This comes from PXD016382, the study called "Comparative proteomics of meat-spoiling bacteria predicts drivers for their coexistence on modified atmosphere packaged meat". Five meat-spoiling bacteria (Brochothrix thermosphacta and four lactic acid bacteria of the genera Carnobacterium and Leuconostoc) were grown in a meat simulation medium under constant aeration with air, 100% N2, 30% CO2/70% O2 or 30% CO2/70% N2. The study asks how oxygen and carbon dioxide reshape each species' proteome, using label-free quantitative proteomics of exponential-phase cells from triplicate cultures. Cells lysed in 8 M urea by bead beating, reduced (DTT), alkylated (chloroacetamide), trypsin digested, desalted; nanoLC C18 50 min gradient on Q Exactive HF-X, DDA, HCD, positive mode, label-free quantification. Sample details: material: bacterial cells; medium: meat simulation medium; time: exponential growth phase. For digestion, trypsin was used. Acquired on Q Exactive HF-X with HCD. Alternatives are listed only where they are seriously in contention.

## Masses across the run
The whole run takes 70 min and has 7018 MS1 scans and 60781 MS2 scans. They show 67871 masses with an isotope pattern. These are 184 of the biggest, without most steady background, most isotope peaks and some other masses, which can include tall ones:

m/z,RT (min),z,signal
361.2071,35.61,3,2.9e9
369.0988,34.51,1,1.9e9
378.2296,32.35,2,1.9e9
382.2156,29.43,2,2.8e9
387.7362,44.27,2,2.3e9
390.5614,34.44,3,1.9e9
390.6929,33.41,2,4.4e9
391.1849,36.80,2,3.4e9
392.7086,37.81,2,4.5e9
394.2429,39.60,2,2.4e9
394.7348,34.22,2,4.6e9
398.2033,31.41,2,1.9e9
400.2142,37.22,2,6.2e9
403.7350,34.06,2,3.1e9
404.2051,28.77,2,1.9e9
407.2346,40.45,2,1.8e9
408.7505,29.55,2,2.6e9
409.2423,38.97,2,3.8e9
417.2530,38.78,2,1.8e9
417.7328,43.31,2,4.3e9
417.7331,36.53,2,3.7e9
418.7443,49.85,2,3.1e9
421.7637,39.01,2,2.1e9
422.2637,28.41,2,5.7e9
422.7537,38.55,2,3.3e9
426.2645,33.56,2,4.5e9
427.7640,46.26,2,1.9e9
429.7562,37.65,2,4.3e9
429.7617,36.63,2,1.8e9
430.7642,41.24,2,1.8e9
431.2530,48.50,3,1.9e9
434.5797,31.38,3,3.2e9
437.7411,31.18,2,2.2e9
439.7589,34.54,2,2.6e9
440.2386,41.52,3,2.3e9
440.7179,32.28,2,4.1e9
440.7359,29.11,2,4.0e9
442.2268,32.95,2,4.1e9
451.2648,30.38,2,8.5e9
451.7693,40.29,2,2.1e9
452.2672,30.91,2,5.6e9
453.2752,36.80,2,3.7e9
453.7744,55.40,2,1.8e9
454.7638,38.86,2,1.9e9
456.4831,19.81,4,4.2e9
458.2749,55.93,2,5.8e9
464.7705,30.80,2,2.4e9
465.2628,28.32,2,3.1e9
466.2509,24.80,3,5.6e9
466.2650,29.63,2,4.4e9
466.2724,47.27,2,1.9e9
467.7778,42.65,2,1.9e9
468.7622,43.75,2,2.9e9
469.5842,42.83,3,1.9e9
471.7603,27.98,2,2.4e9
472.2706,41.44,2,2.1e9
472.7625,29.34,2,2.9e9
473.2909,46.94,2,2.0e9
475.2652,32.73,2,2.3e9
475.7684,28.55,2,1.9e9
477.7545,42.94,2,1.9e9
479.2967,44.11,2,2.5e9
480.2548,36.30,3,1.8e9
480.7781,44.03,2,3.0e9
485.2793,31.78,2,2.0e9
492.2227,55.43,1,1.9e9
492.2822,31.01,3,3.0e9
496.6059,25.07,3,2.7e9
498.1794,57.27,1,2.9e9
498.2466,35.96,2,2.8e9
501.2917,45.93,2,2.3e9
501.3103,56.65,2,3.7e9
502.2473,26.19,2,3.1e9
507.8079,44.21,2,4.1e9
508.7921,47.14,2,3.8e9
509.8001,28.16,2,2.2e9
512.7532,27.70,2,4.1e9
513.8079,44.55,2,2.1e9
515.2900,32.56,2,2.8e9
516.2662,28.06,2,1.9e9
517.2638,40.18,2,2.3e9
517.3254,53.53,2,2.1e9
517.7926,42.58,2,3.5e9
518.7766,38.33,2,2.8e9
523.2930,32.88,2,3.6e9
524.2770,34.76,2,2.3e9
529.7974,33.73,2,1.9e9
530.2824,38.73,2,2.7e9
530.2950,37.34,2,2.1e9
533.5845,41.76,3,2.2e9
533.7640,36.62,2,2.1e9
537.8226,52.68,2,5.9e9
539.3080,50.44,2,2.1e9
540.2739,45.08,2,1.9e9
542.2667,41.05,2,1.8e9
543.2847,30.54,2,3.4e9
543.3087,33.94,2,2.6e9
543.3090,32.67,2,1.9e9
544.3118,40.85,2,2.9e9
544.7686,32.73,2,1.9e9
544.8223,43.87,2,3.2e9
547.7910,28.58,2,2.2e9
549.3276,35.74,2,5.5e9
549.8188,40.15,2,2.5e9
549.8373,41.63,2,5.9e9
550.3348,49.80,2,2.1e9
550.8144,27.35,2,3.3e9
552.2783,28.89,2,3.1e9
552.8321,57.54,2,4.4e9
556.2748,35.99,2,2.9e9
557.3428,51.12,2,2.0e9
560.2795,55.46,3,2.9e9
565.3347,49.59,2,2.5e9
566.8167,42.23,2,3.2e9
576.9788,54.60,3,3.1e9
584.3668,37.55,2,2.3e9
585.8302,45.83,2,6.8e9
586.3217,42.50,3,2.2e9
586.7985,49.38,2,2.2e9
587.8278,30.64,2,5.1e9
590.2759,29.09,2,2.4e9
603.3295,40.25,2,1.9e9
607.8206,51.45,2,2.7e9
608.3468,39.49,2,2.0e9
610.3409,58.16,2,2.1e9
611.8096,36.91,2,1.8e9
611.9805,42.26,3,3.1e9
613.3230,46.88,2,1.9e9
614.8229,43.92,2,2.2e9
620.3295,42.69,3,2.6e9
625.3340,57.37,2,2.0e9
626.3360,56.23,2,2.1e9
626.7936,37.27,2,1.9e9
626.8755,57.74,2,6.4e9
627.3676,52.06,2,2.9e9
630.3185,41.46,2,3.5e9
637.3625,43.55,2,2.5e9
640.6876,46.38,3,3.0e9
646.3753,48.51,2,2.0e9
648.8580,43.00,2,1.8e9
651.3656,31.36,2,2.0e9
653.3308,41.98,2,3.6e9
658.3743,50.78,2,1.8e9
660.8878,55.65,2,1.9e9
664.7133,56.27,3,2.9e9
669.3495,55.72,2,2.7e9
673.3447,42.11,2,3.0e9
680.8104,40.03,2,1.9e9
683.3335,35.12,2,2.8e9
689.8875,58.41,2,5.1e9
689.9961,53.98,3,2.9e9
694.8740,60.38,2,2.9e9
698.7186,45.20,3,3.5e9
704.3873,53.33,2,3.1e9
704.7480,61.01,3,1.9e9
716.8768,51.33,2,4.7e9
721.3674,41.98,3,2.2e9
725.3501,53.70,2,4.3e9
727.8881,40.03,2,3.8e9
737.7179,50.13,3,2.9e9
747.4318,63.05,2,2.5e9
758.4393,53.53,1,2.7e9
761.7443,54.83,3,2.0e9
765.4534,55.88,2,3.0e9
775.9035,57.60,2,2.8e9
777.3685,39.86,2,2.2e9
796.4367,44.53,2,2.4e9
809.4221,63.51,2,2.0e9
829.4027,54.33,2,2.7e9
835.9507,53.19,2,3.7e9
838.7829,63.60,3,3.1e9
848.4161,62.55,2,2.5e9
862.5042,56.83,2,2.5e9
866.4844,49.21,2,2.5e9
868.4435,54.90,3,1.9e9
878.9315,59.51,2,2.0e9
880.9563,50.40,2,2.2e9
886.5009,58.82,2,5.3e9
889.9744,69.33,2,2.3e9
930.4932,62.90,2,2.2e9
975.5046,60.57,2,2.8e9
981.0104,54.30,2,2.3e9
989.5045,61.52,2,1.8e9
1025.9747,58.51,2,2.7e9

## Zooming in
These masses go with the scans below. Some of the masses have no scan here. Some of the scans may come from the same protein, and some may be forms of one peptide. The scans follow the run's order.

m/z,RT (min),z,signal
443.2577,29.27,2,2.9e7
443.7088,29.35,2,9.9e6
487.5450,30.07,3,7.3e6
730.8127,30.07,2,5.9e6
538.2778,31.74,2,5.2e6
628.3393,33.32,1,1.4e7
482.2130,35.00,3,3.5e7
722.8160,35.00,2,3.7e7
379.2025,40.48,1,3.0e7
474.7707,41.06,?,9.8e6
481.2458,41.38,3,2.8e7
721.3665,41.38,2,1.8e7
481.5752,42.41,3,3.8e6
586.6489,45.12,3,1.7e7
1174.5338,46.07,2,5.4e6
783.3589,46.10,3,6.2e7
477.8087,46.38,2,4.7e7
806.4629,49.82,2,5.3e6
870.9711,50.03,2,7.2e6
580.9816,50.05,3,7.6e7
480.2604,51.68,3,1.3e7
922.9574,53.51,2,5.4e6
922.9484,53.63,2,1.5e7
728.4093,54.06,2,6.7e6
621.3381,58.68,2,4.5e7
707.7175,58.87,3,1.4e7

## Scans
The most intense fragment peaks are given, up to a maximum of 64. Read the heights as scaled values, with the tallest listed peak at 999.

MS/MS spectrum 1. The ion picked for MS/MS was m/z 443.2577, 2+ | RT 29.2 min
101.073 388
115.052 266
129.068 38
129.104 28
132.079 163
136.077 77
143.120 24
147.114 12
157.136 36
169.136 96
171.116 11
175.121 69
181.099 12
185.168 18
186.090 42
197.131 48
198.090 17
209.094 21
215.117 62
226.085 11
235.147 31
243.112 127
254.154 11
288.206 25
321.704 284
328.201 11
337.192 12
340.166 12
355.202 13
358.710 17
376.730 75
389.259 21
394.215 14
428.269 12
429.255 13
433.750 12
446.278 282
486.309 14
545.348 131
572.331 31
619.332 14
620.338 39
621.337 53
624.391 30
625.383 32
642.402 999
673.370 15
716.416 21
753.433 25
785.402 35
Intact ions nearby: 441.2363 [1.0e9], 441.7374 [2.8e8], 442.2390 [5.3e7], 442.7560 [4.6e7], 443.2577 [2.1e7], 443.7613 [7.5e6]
Potential peptides: unknown

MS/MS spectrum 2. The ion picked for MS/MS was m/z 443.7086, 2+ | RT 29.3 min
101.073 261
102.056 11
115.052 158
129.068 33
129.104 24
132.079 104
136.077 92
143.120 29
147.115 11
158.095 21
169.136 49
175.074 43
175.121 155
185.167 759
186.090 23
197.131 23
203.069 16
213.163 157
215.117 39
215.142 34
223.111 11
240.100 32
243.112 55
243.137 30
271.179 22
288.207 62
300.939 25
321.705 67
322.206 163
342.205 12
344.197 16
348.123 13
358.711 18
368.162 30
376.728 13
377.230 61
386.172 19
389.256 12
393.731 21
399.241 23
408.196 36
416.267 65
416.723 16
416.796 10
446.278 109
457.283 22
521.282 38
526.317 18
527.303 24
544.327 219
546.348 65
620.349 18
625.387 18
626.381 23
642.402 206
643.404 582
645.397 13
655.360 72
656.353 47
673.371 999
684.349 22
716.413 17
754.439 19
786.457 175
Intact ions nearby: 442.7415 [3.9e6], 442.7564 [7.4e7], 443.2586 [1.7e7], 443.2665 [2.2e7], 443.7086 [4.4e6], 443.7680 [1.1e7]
Potential peptides:
  DSYLNM(ox)K [90%]
What each peak is: 129.104 [y1-H2O]; 136.077 [imm Y]; 147.115 [y1]; 175.074 [a2]; 203.069 [b2]; 344.197 [y3-CH4SO]; 348.123 [b3-H2O]; 408.196 [y3]; 457.283 [y4-CH4SO]; 521.282 [y4]; 620.349 [y5-CH4SO]; 684.349 [y5]
Likely interfering peptide: VIEQQIR (2+), giving 175.121 [y1]; 213.163 [b2]; 288.207 [y2]; 342.205 [b3]; 416.267 [y3]; 544.327 [y4]; 673.371 [y5]; 786.457 [y6]

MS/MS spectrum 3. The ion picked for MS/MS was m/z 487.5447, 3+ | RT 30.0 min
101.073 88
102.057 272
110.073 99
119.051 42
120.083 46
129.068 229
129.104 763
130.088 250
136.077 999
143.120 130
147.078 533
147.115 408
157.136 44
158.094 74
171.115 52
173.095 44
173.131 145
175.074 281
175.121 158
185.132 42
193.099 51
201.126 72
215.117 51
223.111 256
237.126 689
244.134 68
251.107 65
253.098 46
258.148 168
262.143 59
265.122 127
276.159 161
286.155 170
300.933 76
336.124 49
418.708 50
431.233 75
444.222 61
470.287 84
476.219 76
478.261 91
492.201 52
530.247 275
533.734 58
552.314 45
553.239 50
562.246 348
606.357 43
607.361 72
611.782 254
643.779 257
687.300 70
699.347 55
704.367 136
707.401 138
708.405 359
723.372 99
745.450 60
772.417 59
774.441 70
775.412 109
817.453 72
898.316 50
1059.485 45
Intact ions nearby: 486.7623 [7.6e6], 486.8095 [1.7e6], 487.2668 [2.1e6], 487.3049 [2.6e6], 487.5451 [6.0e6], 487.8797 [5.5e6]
Potential peptides:
  SSYGDDHM(ox)YIEK [99%]
What each peak is: 102.057 [imm E]; 110.073 [imm H]; 129.104 [y1-H2O]; 130.088 [y1-NH3]; 136.077 [imm Y]; 147.078 [a2]; 147.115 [y1]; 175.074 [b2]; 258.148 [y2-H2O]; 276.159 [y2]; 336.124 [int YGD]; 418.708 [y6++]; 444.222 [y7-CH4SO++]; 476.219 [y7++]; 530.247 [y9-CH4SO++]; 533.734 [y8++]; 552.314 [y4]; 553.239 [y9-H2O++]; 562.246 [y9++]; 611.782 [y10-CH4SO++]; 643.779 [y10++]; 687.300 [y11++]; 699.347 [y5]; 1059.485 [y9-CH4SO]

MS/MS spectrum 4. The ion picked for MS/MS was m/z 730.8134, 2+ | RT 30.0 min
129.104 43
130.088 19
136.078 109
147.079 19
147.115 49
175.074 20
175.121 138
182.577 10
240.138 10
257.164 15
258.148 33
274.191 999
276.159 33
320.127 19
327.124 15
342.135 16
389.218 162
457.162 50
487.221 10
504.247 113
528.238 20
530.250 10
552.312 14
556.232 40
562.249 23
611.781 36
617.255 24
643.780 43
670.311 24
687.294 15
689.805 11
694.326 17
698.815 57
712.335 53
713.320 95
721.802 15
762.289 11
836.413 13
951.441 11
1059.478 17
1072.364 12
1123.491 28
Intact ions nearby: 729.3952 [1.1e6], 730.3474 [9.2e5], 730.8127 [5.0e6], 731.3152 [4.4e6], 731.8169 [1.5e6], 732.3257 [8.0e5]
Same neutral mass as scan 3, at another charge and at about the same time. The peaks in common include that scan's b2, y1, y2, y4, y9++, y10++ and y11++.
Potential peptides:
  SSYGDDHM(ox)YIEK [99%]
What each peak is: 129.104 [y1-H2O]; 130.088 [y1-NH3]; 136.078 [imm Y]; 147.079 [a2]; 147.115 [y1]; 175.074 [b2]; 258.148 [y2-H2O]; 276.159 [y2]; 320.127 [b3-H2O]; 530.250 [y9-CH4SO++]; 552.312 [y4]; 562.249 [y9++]; 611.781 [y10-CH4SO++]; 643.780 [y10++]; 687.294 [y11++]; 698.815 [precursor-CH4SO++]; 721.802 [precursor-H2O++]; 762.289 [b7]; 836.413 [y6]; 951.441 [y7]; 1072.364 [b9]; 1123.491 [y9]

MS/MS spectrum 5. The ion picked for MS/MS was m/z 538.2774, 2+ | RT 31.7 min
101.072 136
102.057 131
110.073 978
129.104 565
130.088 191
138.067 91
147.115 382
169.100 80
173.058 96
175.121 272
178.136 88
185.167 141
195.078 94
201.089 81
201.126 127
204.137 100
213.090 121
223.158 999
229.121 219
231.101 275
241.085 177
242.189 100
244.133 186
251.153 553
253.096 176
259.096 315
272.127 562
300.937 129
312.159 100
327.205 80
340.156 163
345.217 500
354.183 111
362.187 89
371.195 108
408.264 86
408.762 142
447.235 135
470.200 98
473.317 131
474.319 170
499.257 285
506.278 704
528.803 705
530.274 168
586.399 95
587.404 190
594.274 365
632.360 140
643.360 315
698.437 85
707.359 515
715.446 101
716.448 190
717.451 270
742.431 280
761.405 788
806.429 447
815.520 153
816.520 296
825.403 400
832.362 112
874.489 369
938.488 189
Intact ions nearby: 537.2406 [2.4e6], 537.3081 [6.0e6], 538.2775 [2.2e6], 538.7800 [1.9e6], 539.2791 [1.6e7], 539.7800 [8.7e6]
Potential peptides:
  HIEM(ox)QVFR [90%]
What each peak is: 101.072 [imm Q]; 110.073 [imm H]; 175.121 [y1]; 223.158 [a2]; 251.153 [b2]; 362.187 [b3-H2O]; 825.403 [y6]; 938.488 [y7]

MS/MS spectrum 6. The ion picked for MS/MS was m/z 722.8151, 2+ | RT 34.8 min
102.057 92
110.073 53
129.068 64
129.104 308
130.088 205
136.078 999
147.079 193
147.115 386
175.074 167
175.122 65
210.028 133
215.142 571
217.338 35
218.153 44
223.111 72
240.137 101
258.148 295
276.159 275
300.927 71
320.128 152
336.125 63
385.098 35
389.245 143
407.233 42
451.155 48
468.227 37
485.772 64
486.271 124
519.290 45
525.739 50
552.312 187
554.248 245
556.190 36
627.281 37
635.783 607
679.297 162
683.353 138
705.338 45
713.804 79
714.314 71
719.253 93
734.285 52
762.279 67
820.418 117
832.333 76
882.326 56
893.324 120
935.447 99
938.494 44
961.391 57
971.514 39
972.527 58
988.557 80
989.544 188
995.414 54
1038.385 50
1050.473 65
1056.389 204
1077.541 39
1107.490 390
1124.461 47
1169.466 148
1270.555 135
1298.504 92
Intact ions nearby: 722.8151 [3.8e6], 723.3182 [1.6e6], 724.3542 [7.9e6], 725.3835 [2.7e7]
Relative to scan 4, the neutral mass is about 16.00 Da lighter. Recurring here: that scan's b2, b7, y1, y2 and y4. Moved by the same mass, divided by the ion's charge: scan 4's b9 to 1056.389, y6 to 820.418, y7 to 935.447, y9 to 1107.490, y9++ to 554.248.
Potential peptides:
  SSYGDDHMYIEK [99%]
What each peak is: 102.057 [imm E]; 110.073 [imm H]; 129.104 [y1-H2O]; 130.088 [y1-NH3]; 136.078 [imm Y]; 147.079 [a2]; 147.115 [y1]; 175.074 [b2]; 258.148 [y2-H2O]; 276.159 [y2]; 320.128 [b3-H2O]; 336.125 [int YGD]; 389.245 [y3]; 451.155 [int YGDD]; 468.227 [y7++]; 525.739 [y8++]; 552.312 [y4]; 554.248 [y9++]; 635.783 [y10++]; 679.297 [y11++]; 683.353 [y5]; 713.804 [precursor-H2O++]; 714.314 [precursor-NH3++]; 734.285 [a7]; 762.279 [b7]; 820.418 [y6]; 893.324 [b8]; 935.447 [y7]; 1038.385 [b9-H2O]; 1050.473 [y8]; 1056.389 [b9]; 1107.490 [y9]; 1169.466 [b10]; 1270.555 [y10]; 1298.504 [b11]

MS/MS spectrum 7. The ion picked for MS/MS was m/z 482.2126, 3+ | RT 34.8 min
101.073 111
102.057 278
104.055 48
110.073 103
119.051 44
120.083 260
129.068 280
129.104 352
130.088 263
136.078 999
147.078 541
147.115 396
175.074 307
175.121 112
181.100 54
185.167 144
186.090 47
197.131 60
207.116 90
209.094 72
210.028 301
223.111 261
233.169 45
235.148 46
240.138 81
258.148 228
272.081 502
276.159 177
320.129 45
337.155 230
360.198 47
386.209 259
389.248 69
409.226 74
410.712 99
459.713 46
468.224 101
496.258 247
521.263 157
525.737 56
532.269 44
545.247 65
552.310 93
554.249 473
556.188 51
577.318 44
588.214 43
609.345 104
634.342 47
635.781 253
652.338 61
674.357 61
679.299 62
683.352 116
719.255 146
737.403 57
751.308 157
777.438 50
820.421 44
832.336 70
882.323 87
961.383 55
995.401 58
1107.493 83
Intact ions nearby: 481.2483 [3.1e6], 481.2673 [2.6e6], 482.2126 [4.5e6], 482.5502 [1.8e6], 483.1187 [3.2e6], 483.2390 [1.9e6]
Same neutral mass as scan 6, in a different charge state and at about the same time. Shared peaks include scan 6's y5, y6, y7++, y8++, y9, y9++, y10++ and y11++.
Potential peptides:
  SSYGDDHMYIEK [99%]
What each peak is: 102.057 [imm E]; 104.055 [imm M]; 110.073 [imm H]; 129.104 [y1-H2O]; 130.088 [y1-NH3]; 136.078 [imm Y]; 147.078 [a2]; 147.115 [y1]; 175.074 [b2]; 258.148 [y2-H2O]; 276.159 [y2]; 320.129 [b3-H2O]; 389.248 [y3]; 410.712 [y6++]; 459.713 [y7-NH3++]; 468.224 [y7++]; 525.737 [y8++]; 545.247 [y9-H2O++]; 552.310 [y4]; 554.249 [y9++]; 635.781 [y10++]; 679.299 [y11++]; 683.352 [y5]; 820.421 [y6]; 1107.493 [y9]

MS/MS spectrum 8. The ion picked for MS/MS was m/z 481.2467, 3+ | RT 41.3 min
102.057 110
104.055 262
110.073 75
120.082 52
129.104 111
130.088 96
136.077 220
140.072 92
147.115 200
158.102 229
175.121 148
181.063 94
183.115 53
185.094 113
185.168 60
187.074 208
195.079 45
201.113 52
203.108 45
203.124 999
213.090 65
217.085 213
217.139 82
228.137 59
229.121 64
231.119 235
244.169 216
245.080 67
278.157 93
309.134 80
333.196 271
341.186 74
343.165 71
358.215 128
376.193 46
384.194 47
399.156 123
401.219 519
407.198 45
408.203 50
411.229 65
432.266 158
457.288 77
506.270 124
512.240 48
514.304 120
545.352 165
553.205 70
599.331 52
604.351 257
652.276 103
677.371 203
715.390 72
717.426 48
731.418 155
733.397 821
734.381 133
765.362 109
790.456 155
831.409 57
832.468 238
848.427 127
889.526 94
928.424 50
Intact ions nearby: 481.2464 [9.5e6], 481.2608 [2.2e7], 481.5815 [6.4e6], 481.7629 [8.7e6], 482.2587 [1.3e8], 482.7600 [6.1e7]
Potential peptides:
  DENGHVIYLPER [99%]
What each peak is: 102.057 [imm E]; 110.073 [imm H]; 136.077 [imm Y]; 175.121 [y1]; 201.113 [y3++]; 217.085 [a2]; 245.080 [b2]; 309.134 [int NGH]; 384.194 [y3-NH3]; 401.219 [y3]; 408.203 [int NGHV]; 514.304 [y4]; 553.205 [b5]; 599.331 [y10++]; 652.276 [b6]; 677.371 [y5]; 765.362 [b7]; 790.456 [y6]; 889.526 [y7]; 928.424 [b8]
Likely interfering peptide: LNDIVEMK (2+), giving 147.115 [y1]; 228.137 [b2]; 278.157 [y2]; 343.165 [b3]; 407.198 [y3]; 506.270 [y4]; 734.381 [y6]; 848.427 [y7]

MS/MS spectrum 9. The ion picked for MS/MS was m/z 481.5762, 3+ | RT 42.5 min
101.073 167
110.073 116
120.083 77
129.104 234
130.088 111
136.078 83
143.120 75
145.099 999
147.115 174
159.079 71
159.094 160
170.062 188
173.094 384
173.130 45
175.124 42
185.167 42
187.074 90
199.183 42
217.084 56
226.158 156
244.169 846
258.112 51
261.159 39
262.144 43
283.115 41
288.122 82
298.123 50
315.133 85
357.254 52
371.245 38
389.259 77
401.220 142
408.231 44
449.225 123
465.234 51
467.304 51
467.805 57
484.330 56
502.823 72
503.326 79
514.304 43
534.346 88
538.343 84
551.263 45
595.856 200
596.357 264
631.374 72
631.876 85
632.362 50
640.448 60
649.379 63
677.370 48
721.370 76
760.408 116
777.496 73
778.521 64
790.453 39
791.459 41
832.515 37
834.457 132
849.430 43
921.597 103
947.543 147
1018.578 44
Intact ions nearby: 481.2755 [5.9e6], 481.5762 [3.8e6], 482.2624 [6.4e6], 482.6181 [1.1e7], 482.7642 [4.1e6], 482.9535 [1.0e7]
Potential peptides:
  DEN(deam)GHVIYLPER [35%]
  something else [65%]
What each peak is: 110.073 [imm H]; 136.078 [imm Y]; 217.084 [a2]; 401.220 [y3]; 514.304 [y4]; 677.370 [y5]; 790.453 [y6]

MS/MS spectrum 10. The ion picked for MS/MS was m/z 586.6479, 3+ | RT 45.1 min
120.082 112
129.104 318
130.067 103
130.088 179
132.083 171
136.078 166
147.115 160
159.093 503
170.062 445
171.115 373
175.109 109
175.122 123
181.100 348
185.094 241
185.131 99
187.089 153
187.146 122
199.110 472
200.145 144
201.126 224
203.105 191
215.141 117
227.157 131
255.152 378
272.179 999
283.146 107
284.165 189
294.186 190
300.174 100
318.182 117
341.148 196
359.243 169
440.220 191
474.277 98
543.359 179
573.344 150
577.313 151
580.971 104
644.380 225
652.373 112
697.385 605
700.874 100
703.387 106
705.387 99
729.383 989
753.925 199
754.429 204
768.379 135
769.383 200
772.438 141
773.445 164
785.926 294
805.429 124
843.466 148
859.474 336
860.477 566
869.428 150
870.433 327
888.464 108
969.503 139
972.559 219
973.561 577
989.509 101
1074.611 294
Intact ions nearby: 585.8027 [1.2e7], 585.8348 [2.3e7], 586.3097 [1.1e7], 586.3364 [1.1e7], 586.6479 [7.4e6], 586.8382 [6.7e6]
Potential peptides:
  WIGPRPETIELM(ox)GNK isolated at M+1 [85%]
  something else [15%]
What each peak is: 129.104 [y1-H2O]; 130.088 [y1-NH3]; 147.115 [y1]; 159.093 [imm W]; 272.179 [a2]; 300.174 [b2]; 318.182 [y3]; 697.385 [y13-CH4SO++]; 700.874 [y12++]; 729.383 [y13++]; 753.925 [y14-CH4SO++]; 754.429 [y14-CH4SO++ M+1]; 785.926 [y14++]

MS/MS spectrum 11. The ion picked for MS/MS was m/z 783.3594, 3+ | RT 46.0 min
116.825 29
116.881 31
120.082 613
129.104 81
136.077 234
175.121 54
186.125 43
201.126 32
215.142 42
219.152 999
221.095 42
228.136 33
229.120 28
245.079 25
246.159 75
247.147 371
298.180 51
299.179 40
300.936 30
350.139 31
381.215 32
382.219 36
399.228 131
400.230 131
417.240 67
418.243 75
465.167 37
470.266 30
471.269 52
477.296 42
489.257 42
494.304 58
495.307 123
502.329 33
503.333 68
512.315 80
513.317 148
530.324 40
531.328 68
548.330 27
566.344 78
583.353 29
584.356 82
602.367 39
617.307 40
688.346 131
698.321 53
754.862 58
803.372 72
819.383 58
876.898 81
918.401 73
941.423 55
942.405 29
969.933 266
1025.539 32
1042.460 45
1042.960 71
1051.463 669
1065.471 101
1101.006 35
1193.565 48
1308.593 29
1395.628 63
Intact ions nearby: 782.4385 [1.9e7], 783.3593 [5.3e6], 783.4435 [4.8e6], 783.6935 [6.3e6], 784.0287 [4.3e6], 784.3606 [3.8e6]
Potential peptides:
  FVYGEDELSDKFDDAQNEAR [99%]
What each peak is: 120.082 [imm F]; 136.077 [imm Y]; 175.121 [y1]; 201.126 [int LS]; 219.152 [a2]; 221.095 [int YG]; 245.079 [int ED]; 246.159 [y2]; 247.147 [b2]; 350.139 [int YGE]; 382.219 [a3]; 465.167 [int YGED]; 617.307 [y5]; 688.346 [y6]; 698.321 [y12++]; 754.862 [y13++]; 803.372 [y7]; 819.383 [y14++]; 876.898 [y15++]; 918.401 [y8]; 941.423 [y16++]; 969.933 [y17++]; 1042.460 [y18-H2O++]; 1042.960 [b18-H2O++]; 1051.463 [y18++]; 1065.471 [y9]; 1101.006 [y19++]; 1193.565 [y10]; 1308.593 [y11]; 1395.628 [y12]

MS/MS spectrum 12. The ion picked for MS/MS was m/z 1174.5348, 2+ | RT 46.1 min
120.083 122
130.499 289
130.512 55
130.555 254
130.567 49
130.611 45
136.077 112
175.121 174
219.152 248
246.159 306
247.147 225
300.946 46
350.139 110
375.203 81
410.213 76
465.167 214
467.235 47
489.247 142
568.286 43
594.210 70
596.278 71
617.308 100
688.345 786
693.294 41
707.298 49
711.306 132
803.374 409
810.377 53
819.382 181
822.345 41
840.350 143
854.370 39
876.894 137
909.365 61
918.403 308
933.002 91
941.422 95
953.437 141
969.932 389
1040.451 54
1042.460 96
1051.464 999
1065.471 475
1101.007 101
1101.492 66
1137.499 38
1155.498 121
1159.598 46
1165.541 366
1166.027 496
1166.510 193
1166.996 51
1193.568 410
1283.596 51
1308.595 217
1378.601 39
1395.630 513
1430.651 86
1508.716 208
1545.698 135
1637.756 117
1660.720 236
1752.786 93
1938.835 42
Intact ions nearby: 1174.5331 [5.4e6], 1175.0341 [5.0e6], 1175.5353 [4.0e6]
Same neutral mass as scan 11, in a different charge state and at about the same time. Shared peaks include that scan's y11, y12, y14++, y15++, y16++, y17++, y18++ and y19++.
Potential peptides:
  FVYGEDELSDKFDDAQNEAR [99%]
What each peak is: 120.083 [imm F]; 136.077 [imm Y]; 175.121 [y1]; 219.152 [a2]; 246.159 [y2]; 247.147 [b2]; 350.139 [int YGE]; 375.203 [y3]; 410.213 [b3]; 465.167 [int YGED]; 467.235 [b4]; 489.247 [y4]; 568.286 [a5]; 596.278 [b5]; 617.308 [y5]; 688.345 [y6]; 693.294 [b6-H2O]; 711.306 [b6]; 803.374 [y7]; 810.377 [y14-H2O++]; 819.382 [y14++]; 822.345 [b7-H2O]; 840.350 [b7]; 876.894 [y15++]; 918.403 [y8]; 941.422 [y16++]; 953.437 [b8]; 969.932 [y17++]; 1042.460 [y18-H2O++]; 1051.464 [y18++]; 1065.471 [y9]; 1101.007 [y19++]; 1155.498 [b10]; 1166.027 [precursor-NH3++]; 1193.568 [y10]; 1283.596 [b11]; 1308.595 [y11]; 1378.601 [y12-NH3]; 1395.630 [y12]; 1430.651 [b12]; 1508.716 [y13]; 1545.698 [b13]; 1637.756 [y14]; 1660.720 [b14]; 1752.786 [y15]

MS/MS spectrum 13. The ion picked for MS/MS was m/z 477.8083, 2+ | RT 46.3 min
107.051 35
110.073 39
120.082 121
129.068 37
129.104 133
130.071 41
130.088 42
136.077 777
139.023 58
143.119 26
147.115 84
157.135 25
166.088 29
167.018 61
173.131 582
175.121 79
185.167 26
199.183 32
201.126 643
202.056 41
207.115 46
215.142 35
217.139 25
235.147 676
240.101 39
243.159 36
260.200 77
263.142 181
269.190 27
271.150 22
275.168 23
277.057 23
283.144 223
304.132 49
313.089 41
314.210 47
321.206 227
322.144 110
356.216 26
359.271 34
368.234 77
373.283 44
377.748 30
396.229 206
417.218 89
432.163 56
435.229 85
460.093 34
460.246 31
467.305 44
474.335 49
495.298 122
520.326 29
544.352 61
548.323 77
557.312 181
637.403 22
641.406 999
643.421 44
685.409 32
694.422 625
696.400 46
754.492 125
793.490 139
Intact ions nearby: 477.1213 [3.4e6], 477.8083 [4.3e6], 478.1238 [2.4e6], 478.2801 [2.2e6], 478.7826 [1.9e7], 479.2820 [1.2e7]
Potential peptides:
  SLIPGQIVK [98%]
What each peak is: 129.104 [y1-H2O]; 130.088 [y1-NH3]; 147.115 [y1]; 173.131 [a2]; 201.126 [b2]; 283.144 [int PGQ]; 314.210 [b3]; 321.206 [y6++]; 359.271 [y3]; 377.748 [y7++]; 396.229 [int IPGQ]; 495.298 [int PGQIV]; 544.352 [y5]; 641.406 [y6]; 754.492 [y7]
Likely interfering peptide: YVGYTLLK (2+), giving 260.200 [y2]; 263.142 [b2]; 373.283 [y3]; 474.335 [y4]; 637.403 [y5]; 694.422 [y6]; 793.490 [y7]

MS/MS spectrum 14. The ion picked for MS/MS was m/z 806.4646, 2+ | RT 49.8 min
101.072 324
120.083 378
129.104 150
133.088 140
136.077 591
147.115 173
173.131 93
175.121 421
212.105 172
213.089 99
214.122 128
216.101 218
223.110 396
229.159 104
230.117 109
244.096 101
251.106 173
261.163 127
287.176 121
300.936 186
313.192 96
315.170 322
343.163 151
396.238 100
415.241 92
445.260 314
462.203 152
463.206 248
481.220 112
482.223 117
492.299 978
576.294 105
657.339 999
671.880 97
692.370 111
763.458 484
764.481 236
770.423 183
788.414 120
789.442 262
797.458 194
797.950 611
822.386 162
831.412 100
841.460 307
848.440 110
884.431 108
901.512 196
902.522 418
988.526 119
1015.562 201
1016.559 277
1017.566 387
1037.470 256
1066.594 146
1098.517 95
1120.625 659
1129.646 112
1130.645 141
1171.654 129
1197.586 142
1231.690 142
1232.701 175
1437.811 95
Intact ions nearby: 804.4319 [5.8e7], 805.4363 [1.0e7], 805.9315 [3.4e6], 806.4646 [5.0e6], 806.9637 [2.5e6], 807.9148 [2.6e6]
Potential peptides:
  RANVPIIPGSDGFIR [90%]
What each peak is: 120.083 [imm F]; 175.121 [y1]; 492.299 [y4]; 764.481 [b7]; 797.458 [precursor-H2O++]; 797.950 [precursor-NH3++]; 831.412 [y8-NH3]; 848.440 [y8]; 1120.625 [b11]; 1171.654 [y11]; 1437.811 [b14]

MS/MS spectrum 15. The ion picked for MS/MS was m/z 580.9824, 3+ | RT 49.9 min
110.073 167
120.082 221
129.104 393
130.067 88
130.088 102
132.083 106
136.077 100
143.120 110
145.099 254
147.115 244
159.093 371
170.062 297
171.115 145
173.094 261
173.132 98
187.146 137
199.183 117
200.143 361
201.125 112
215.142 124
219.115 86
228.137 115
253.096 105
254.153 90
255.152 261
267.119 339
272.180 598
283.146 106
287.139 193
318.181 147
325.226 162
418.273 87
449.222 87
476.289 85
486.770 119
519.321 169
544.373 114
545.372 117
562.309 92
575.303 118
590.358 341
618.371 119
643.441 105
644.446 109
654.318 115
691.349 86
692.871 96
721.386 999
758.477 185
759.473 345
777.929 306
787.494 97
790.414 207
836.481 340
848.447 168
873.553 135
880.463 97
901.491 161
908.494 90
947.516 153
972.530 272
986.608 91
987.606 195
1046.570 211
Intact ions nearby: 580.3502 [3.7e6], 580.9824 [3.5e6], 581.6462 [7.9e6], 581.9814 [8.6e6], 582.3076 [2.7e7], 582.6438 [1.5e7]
Potential peptides:
  WIGPRPETIELMGNK [99%]
What each peak is: 129.104 [y1-H2O]; 130.088 [y1-NH3]; 147.115 [y1]; 159.093 [imm W]; 272.180 [a2]; 318.181 [y3]; 449.222 [y4]; 562.309 [y5]; 575.303 [precursor-NH3+++]; 691.349 [y6]; 692.871 [y12++]; 721.386 [y13++]; 777.929 [y14++]

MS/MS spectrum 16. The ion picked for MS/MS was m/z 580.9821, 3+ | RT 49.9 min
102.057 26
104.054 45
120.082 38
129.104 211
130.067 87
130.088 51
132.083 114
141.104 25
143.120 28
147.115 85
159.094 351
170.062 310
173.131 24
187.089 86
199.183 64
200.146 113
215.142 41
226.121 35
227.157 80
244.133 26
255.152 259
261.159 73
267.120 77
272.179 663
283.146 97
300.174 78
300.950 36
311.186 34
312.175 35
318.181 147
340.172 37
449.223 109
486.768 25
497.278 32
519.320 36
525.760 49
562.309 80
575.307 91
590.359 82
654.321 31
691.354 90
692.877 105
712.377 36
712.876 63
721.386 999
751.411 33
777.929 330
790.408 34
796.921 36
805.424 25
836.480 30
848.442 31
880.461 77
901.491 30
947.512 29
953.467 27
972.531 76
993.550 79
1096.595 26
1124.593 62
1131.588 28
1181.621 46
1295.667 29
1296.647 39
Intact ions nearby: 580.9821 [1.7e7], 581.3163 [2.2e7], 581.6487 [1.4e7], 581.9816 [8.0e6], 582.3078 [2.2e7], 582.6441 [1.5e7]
The same precursor as scan 15 and at about the same time. Recurring here: that scan's y1, y3, y4, y5, y6, y12++, y13++ and y14++.
Potential peptides:
  WIGPRPETIELMGNK [99%]
What each peak is: 102.057 [imm E]; 104.054 [imm M]; 129.104 [y1-H2O]; 130.088 [y1-NH3]; 147.115 [y1]; 159.094 [imm W]; 215.142 [int TI]; 244.133 [y2-NH3]; 261.159 [y2]; 272.179 [a2]; 300.174 [b2]; 311.186 [int GPR]; 318.181 [y3]; 449.223 [y4]; 562.309 [y5]; 575.307 [precursor-NH3+++]; 691.354 [y6]; 692.877 [y12++]; 712.377 [b12++]; 712.876 [y13-NH3++]; 721.386 [y13++]; 777.929 [y14++]; 1131.588 [y10]

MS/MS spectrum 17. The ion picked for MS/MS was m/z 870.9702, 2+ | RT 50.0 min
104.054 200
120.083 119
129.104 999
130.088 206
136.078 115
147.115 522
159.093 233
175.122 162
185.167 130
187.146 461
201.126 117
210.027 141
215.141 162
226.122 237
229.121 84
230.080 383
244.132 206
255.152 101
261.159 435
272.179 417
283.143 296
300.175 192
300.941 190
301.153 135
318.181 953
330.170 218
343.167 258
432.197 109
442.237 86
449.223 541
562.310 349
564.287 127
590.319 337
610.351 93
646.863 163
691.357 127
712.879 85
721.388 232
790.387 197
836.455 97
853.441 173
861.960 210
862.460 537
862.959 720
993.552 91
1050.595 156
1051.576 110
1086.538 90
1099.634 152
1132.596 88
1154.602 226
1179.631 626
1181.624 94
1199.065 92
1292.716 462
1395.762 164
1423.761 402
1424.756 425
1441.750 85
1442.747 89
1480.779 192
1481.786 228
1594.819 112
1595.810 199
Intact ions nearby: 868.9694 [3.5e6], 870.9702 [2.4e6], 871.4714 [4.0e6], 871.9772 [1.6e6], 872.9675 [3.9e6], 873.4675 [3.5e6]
The same neutral mass as scan 15, at another charge and at about the same time. Recurring here: scan 15's y1, y3, y4, y5, y6 and y13++.
Potential peptides:
  WIGPRPETIELMGNK [99%]
What each peak is: 104.054 [imm M]; 129.104 [y1-H2O]; 130.088 [y1-NH3]; 147.115 [y1]; 159.093 [imm W]; 187.146 [int TI-CO]; 215.141 [int TI]; 244.132 [y2-NH3]; 261.159 [y2]; 272.179 [a2]; 300.175 [b2]; 301.153 [y3-NH3]; 318.181 [y3]; 432.197 [y4-NH3]; 449.223 [y4]; 562.310 [y5]; 590.319 [b10++]; 610.351 [b5]; 646.863 [b11++]; 691.357 [y6]; 712.879 [y13-NH3++]; 721.388 [y13++]; 836.455 [b7]; 861.960 [precursor-H2O++]; 862.460 [precursor-NH3++]; 862.959 [precursor-NH3++ M+1]; 1050.595 [b9]; 1179.631 [b10]; 1292.716 [b11]; 1395.762 [a12]; 1423.761 [b12]; 1424.756 [b12 M+1]; 1480.779 [b13]; 1481.786 [b13 M+1]; 1594.819 [b14]; 1595.810 [b14 M+1]

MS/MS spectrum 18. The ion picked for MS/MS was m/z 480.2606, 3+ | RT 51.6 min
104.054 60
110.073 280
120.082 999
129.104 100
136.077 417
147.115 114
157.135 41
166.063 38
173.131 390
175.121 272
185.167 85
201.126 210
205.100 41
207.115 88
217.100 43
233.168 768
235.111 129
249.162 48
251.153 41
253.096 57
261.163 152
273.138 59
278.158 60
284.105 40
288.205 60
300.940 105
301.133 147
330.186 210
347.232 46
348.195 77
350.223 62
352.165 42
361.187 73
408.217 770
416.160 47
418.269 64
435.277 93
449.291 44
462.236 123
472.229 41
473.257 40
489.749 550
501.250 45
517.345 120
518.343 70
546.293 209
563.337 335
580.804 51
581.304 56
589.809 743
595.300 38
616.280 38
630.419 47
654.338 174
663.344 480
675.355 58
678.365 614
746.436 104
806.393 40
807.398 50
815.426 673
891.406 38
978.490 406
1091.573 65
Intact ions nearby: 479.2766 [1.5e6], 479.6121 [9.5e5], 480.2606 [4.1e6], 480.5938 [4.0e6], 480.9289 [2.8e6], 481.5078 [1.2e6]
Potential peptides:
  IFSLYHDQFLR [99%]
What each peak is: 110.073 [imm H]; 120.082 [imm F]; 136.077 [imm Y]; 173.131 [int SL-CO]; 175.121 [y1]; 201.126 [int SL]; 207.115 [int FS-CO]; 217.100 [int FS-H2O]; 233.168 [a2]; 235.111 [int FS]; 253.096 [int HD]; 261.163 [b2]; 273.138 [int YH-CO]; 288.205 [y2]; 301.133 [int YH]; 330.186 [b3-H2O]; 348.195 [b3]; 408.217 [y6++]; 416.160 [int YHD]; 435.277 [y3]; 489.749 [y7++]; 501.250 [int SLYH]; 546.293 [y8++]; 563.337 [y4]; 580.804 [y9-H2O++]; 581.304 [y9-H2O++ M+1]; 589.809 [y9++]; 654.338 [y10-H2O++]; 663.344 [y10++]; 678.365 [y5]; 815.426 [y6]; 978.490 [y7]; 1091.573 [y8]

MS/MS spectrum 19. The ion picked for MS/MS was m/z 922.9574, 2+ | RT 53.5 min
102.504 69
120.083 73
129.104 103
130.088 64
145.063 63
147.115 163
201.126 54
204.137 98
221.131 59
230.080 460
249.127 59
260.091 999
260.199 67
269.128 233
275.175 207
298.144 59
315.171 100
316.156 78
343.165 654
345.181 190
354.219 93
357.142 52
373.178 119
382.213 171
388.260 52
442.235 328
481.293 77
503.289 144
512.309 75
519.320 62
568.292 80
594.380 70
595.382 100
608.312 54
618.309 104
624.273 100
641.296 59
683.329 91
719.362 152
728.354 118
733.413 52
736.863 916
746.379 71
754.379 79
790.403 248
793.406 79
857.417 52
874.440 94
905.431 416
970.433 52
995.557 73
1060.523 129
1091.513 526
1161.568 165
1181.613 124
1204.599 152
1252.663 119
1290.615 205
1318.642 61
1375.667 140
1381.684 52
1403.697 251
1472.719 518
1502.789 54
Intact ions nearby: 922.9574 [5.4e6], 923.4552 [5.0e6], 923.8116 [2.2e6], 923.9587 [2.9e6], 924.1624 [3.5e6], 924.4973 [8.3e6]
Potential peptides:
  SGDLPGNLWDATDDQIK [90%]
What each peak is: 129.104 [y1-H2O]; 130.088 [y1-NH3]; 145.063 [b2]; 147.115 [y1]; 260.091 [b3]; 260.199 [y2]; 269.128 [int PGN]; 345.181 [a4]; 373.178 [b4]; 382.213 [int LPGN]; 388.260 [y3]; 503.289 [y4]; 568.292 [int PGNLW]; 624.273 [b7-NH3]; 641.296 [b7]; 719.362 [y6]; 728.354 [y13-NH3++]; 736.863 [y13++]; 754.379 [b8]; 790.403 [y7]; 793.406 [y14++]; 905.431 [y8]; 1091.513 [y9]; 1204.599 [y10]; 1318.642 [y11]; 1375.667 [y12]; 1472.719 [y13]

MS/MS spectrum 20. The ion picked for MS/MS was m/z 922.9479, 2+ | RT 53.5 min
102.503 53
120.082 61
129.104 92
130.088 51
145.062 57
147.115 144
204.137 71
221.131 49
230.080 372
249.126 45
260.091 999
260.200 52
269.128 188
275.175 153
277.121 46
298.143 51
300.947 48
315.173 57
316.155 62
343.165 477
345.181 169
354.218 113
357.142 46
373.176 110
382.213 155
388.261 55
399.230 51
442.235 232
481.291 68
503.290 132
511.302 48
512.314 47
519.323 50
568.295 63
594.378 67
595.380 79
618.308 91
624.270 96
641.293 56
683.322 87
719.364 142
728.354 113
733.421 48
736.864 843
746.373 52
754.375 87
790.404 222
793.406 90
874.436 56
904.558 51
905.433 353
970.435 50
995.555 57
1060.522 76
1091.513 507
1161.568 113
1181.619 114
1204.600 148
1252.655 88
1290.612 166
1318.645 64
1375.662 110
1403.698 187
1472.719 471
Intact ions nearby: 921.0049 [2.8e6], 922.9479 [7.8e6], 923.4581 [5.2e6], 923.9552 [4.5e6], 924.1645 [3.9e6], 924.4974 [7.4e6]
The same precursor as scan 19 and at about the same time. The peaks in common include that scan's y8, y9, y10, y11, y12, y13, y13++ and y14++.
Potential peptides:
  SGDLPGNLWDATDDQIK [99%]
What each peak is: 129.104 [y1-H2O]; 130.088 [y1-NH3]; 145.062 [b2]; 147.115 [y1]; 260.091 [b3]; 260.200 [y2]; 269.128 [int PGN]; 345.181 [a4]; 373.176 [b4]; 382.213 [int LPGN]; 388.261 [y3]; 503.290 [y4]; 568.295 [int PGNLW]; 624.270 [b7-NH3]; 641.293 [b7]; 683.322 [int PGNLWD]; 719.364 [y6]; 728.354 [y13-NH3++]; 736.864 [y13++]; 754.375 [b8]; 790.404 [y7]; 793.406 [y14++]; 905.433 [y8]; 1091.513 [y9]; 1204.600 [y10]; 1318.645 [y11]; 1375.662 [y12]; 1472.719 [y13]

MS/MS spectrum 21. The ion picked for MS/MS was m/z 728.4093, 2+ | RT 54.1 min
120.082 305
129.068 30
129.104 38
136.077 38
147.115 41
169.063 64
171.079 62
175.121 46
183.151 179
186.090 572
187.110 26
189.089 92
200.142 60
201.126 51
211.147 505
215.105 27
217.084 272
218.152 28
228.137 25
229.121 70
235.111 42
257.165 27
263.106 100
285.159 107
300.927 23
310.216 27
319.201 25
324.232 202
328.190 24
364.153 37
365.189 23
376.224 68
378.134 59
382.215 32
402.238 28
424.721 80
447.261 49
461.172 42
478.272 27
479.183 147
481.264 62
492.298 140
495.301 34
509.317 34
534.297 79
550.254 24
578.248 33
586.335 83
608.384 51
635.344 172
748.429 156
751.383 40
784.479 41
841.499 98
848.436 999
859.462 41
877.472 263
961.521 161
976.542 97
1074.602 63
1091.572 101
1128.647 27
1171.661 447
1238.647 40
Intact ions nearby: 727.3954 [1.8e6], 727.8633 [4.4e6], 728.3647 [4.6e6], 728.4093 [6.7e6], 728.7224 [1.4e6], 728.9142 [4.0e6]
Against scan 14, the neutral mass is about 156.11 Da lighter. Shared peaks include scan 14's y1, y4, y8 and y11. Moved by the same mass: that scan's b7 to 608.384 (b6 here).
Potential peptides:
  ANVPIIPGSDGFIR [99%]
What each peak is: 120.082 [imm F]; 169.063 [b2-NH3]; 175.121 [y1]; 183.151 [int PI-CO]; 186.090 [b2]; 211.147 [int PI]; 257.165 [a3]; 285.159 [b3]; 310.216 [int VPI]; 324.232 [int PII]; 365.189 [b4-NH3]; 382.215 [b4]; 424.721 [y8++]; 478.272 [b5-NH3]; 481.264 [y9++]; 492.298 [y4]; 495.301 [b5]; 586.335 [y11++]; 608.384 [b6]; 751.383 [y7]; 848.436 [y8]; 961.521 [y9]; 1074.602 [y10]; 1171.661 [y11]
Likely interfering peptide: TDFDVELTSAGTAK (2+), giving 147.115 [y1]; 217.084 [b2]; 218.152 [y2]; 319.201 [y3]; 364.153 [b3]; 376.224 [y4]; 447.261 [y5]; 479.183 [b4]; 534.297 [y6]; 578.248 [b5]; 635.344 [y7]; 748.429 [y8]; 877.472 [y9]; 976.542 [y10]; 1091.572 [y11]; 1238.647 [y12]

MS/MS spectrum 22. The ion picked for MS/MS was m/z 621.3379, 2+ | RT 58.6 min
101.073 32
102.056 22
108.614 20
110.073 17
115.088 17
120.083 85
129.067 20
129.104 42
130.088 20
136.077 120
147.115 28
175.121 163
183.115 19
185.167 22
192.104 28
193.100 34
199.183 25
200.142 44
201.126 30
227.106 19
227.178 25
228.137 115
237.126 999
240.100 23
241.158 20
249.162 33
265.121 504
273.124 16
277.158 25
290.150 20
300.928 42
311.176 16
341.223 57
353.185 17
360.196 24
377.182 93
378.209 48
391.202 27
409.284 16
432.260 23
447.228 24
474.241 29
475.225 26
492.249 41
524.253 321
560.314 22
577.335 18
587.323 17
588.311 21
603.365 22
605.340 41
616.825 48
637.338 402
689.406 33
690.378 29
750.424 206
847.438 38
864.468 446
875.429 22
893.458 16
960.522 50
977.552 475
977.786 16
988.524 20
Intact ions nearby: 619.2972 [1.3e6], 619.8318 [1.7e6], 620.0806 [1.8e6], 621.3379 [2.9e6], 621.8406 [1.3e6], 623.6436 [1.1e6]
Potential peptides:
  TYLNLLFSDR [99%]
What each peak is: 120.083 [imm F]; 136.077 [imm Y]; 175.121 [y1]; 199.183 [int LL-CO]; 200.142 [int LN-CO]; 227.178 [int LL]; 228.137 [int LN]; 237.126 [a2]; 249.162 [int YL-CO]; 265.121 [b2]; 273.124 [y2-NH3]; 277.158 [int YL]; 290.150 [y2]; 341.223 [int LNL]; 360.196 [b3-H2O]; 377.182 [y3]; 378.209 [b3]; 391.202 [int YLN]; 474.241 [b4-H2O]; 475.225 [b4-NH3]; 492.249 [b4]; 524.253 [y4]; 587.323 [b5-H2O]; 588.311 [b5-NH3]; 605.340 [b5]; 637.338 [y5]; 750.424 [y6]; 847.438 [y7-NH3]; 864.468 [y7]; 960.522 [y8-NH3]; 977.552 [y8]

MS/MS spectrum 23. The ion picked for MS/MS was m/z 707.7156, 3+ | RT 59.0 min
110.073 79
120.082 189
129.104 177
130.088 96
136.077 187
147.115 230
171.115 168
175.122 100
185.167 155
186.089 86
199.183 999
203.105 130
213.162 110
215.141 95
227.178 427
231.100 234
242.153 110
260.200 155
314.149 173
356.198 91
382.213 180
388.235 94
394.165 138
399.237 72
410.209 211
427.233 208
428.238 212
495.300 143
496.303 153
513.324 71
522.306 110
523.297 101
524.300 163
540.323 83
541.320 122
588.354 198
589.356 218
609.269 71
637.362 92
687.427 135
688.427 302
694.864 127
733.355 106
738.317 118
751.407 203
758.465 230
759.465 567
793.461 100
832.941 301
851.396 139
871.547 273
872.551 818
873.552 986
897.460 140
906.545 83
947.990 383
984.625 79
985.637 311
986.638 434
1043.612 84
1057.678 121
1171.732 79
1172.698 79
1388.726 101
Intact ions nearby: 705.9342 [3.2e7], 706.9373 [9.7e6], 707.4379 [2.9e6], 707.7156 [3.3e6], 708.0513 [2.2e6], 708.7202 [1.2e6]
Potential peptides:
  LLTEYIDTEHIDSFALIK [99%]
What each peak is: 110.073 [imm H]; 120.082 [imm F]; 129.104 [y1-H2O]; 130.088 [y1-NH3]; 136.077 [imm Y]; 147.115 [y1]; 199.183 [a2]; 227.178 [b2]; 260.200 [y2]; 394.165 [int TEY]; 522.306 [y9++]; 694.864 [y12++]; 751.407 [y13++]; 793.461 [y7]; 832.941 [y14++]; 897.460 [y15++]; 906.545 [y8]; 947.990 [y16++]; 1043.612 [y9]; 1388.726 [y12]

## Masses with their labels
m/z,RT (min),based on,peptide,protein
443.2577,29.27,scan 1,no label,-
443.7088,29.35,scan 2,DSYLNM(ox)K,biotin carboxylase (A0AB35FXF7)
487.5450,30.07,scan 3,SSYGDDHM(ox)YIEK,biotin carboxylase (A0AB35FXF7)
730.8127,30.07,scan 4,SSYGDDHM(ox)YIEK,biotin carboxylase (A0AB35FXF7)
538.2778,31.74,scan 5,HIEM(ox)QVFR,biotin carboxylase (A0AB35FXF7)
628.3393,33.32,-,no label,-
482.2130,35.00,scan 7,SSYGDDHMYIEK,biotin carboxylase (A0AB35FXF7)
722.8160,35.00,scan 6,SSYGDDHMYIEK,biotin carboxylase (A0AB35FXF7)
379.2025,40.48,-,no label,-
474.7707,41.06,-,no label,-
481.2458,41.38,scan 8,DENGHVIYLPER,biotin carboxylase (A0AB35FXF7)
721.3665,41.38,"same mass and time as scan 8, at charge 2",DENGHVIYLPER,biotin carboxylase (A0AB35FXF7)
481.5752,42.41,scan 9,DEN(deam)GHVIYLPER (only a guess),"biotin carboxylase (A0AB35FXF7), if the peptide is right"
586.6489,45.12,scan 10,WIGPRPETIELM(ox)GNK isolated at M+1,biotin carboxylase (A0AB35FXF7)
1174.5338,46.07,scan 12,FVYGEDELSDKFDDAQNEAR,biotin carboxylase (A0AB35FXF7)
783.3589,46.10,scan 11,FVYGEDELSDKFDDAQNEAR,biotin carboxylase (A0AB35FXF7)
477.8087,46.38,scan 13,SLIPGQIVK,HD domain-containing protein (A0AB35FXJ7)
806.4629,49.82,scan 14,RANVPIIPGSDGFIR,biotin carboxylase (A0AB35FXF7)
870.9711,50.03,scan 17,WIGPRPETIELMGNK,biotin carboxylase (A0AB35FXF7)
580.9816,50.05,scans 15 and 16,WIGPRPETIELMGNK,biotin carboxylase (A0AB35FXF7)
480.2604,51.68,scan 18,IFSLYHDQFLR,HD domain-containing protein (A0AB35FXJ7)
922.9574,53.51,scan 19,SGDLPGNLWDATDDQIK,HD domain-containing protein (A0AB35FXJ7)
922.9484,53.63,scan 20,SGDLPGNLWDATDDQIK,HD domain-containing protein (A0AB35FXJ7)
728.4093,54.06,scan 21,ANVPIIPGSDGFIR,biotin carboxylase (A0AB35FXF7)
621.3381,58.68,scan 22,TYLNLLFSDR,HD domain-containing protein (A0AB35FXJ7)
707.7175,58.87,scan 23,LLTEYIDTEHIDSFALIK,HD domain-containing protein (A0AB35FXJ7)

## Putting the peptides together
- Scans 2, 3, 4, 5, 6, 7, 8, 10, 11, 12, 14, 15, 16, 17 and 21: 8 peptides of biotin carboxylase (KII88_02100, A0AB35FXF7). These scans cover residues 58-64, 102-116, 125-139, 170-201 and 208-227 of its 458 residues. Scan 9 may belong here too.
- Scans 13, 18, 19, 20, 22 and 23: 5 peptides of HD domain-containing protein (KII88_00780, A0AB35FXJ7). These scans cover residues 4-21, 33-68 and 135-145 of its 314 residues.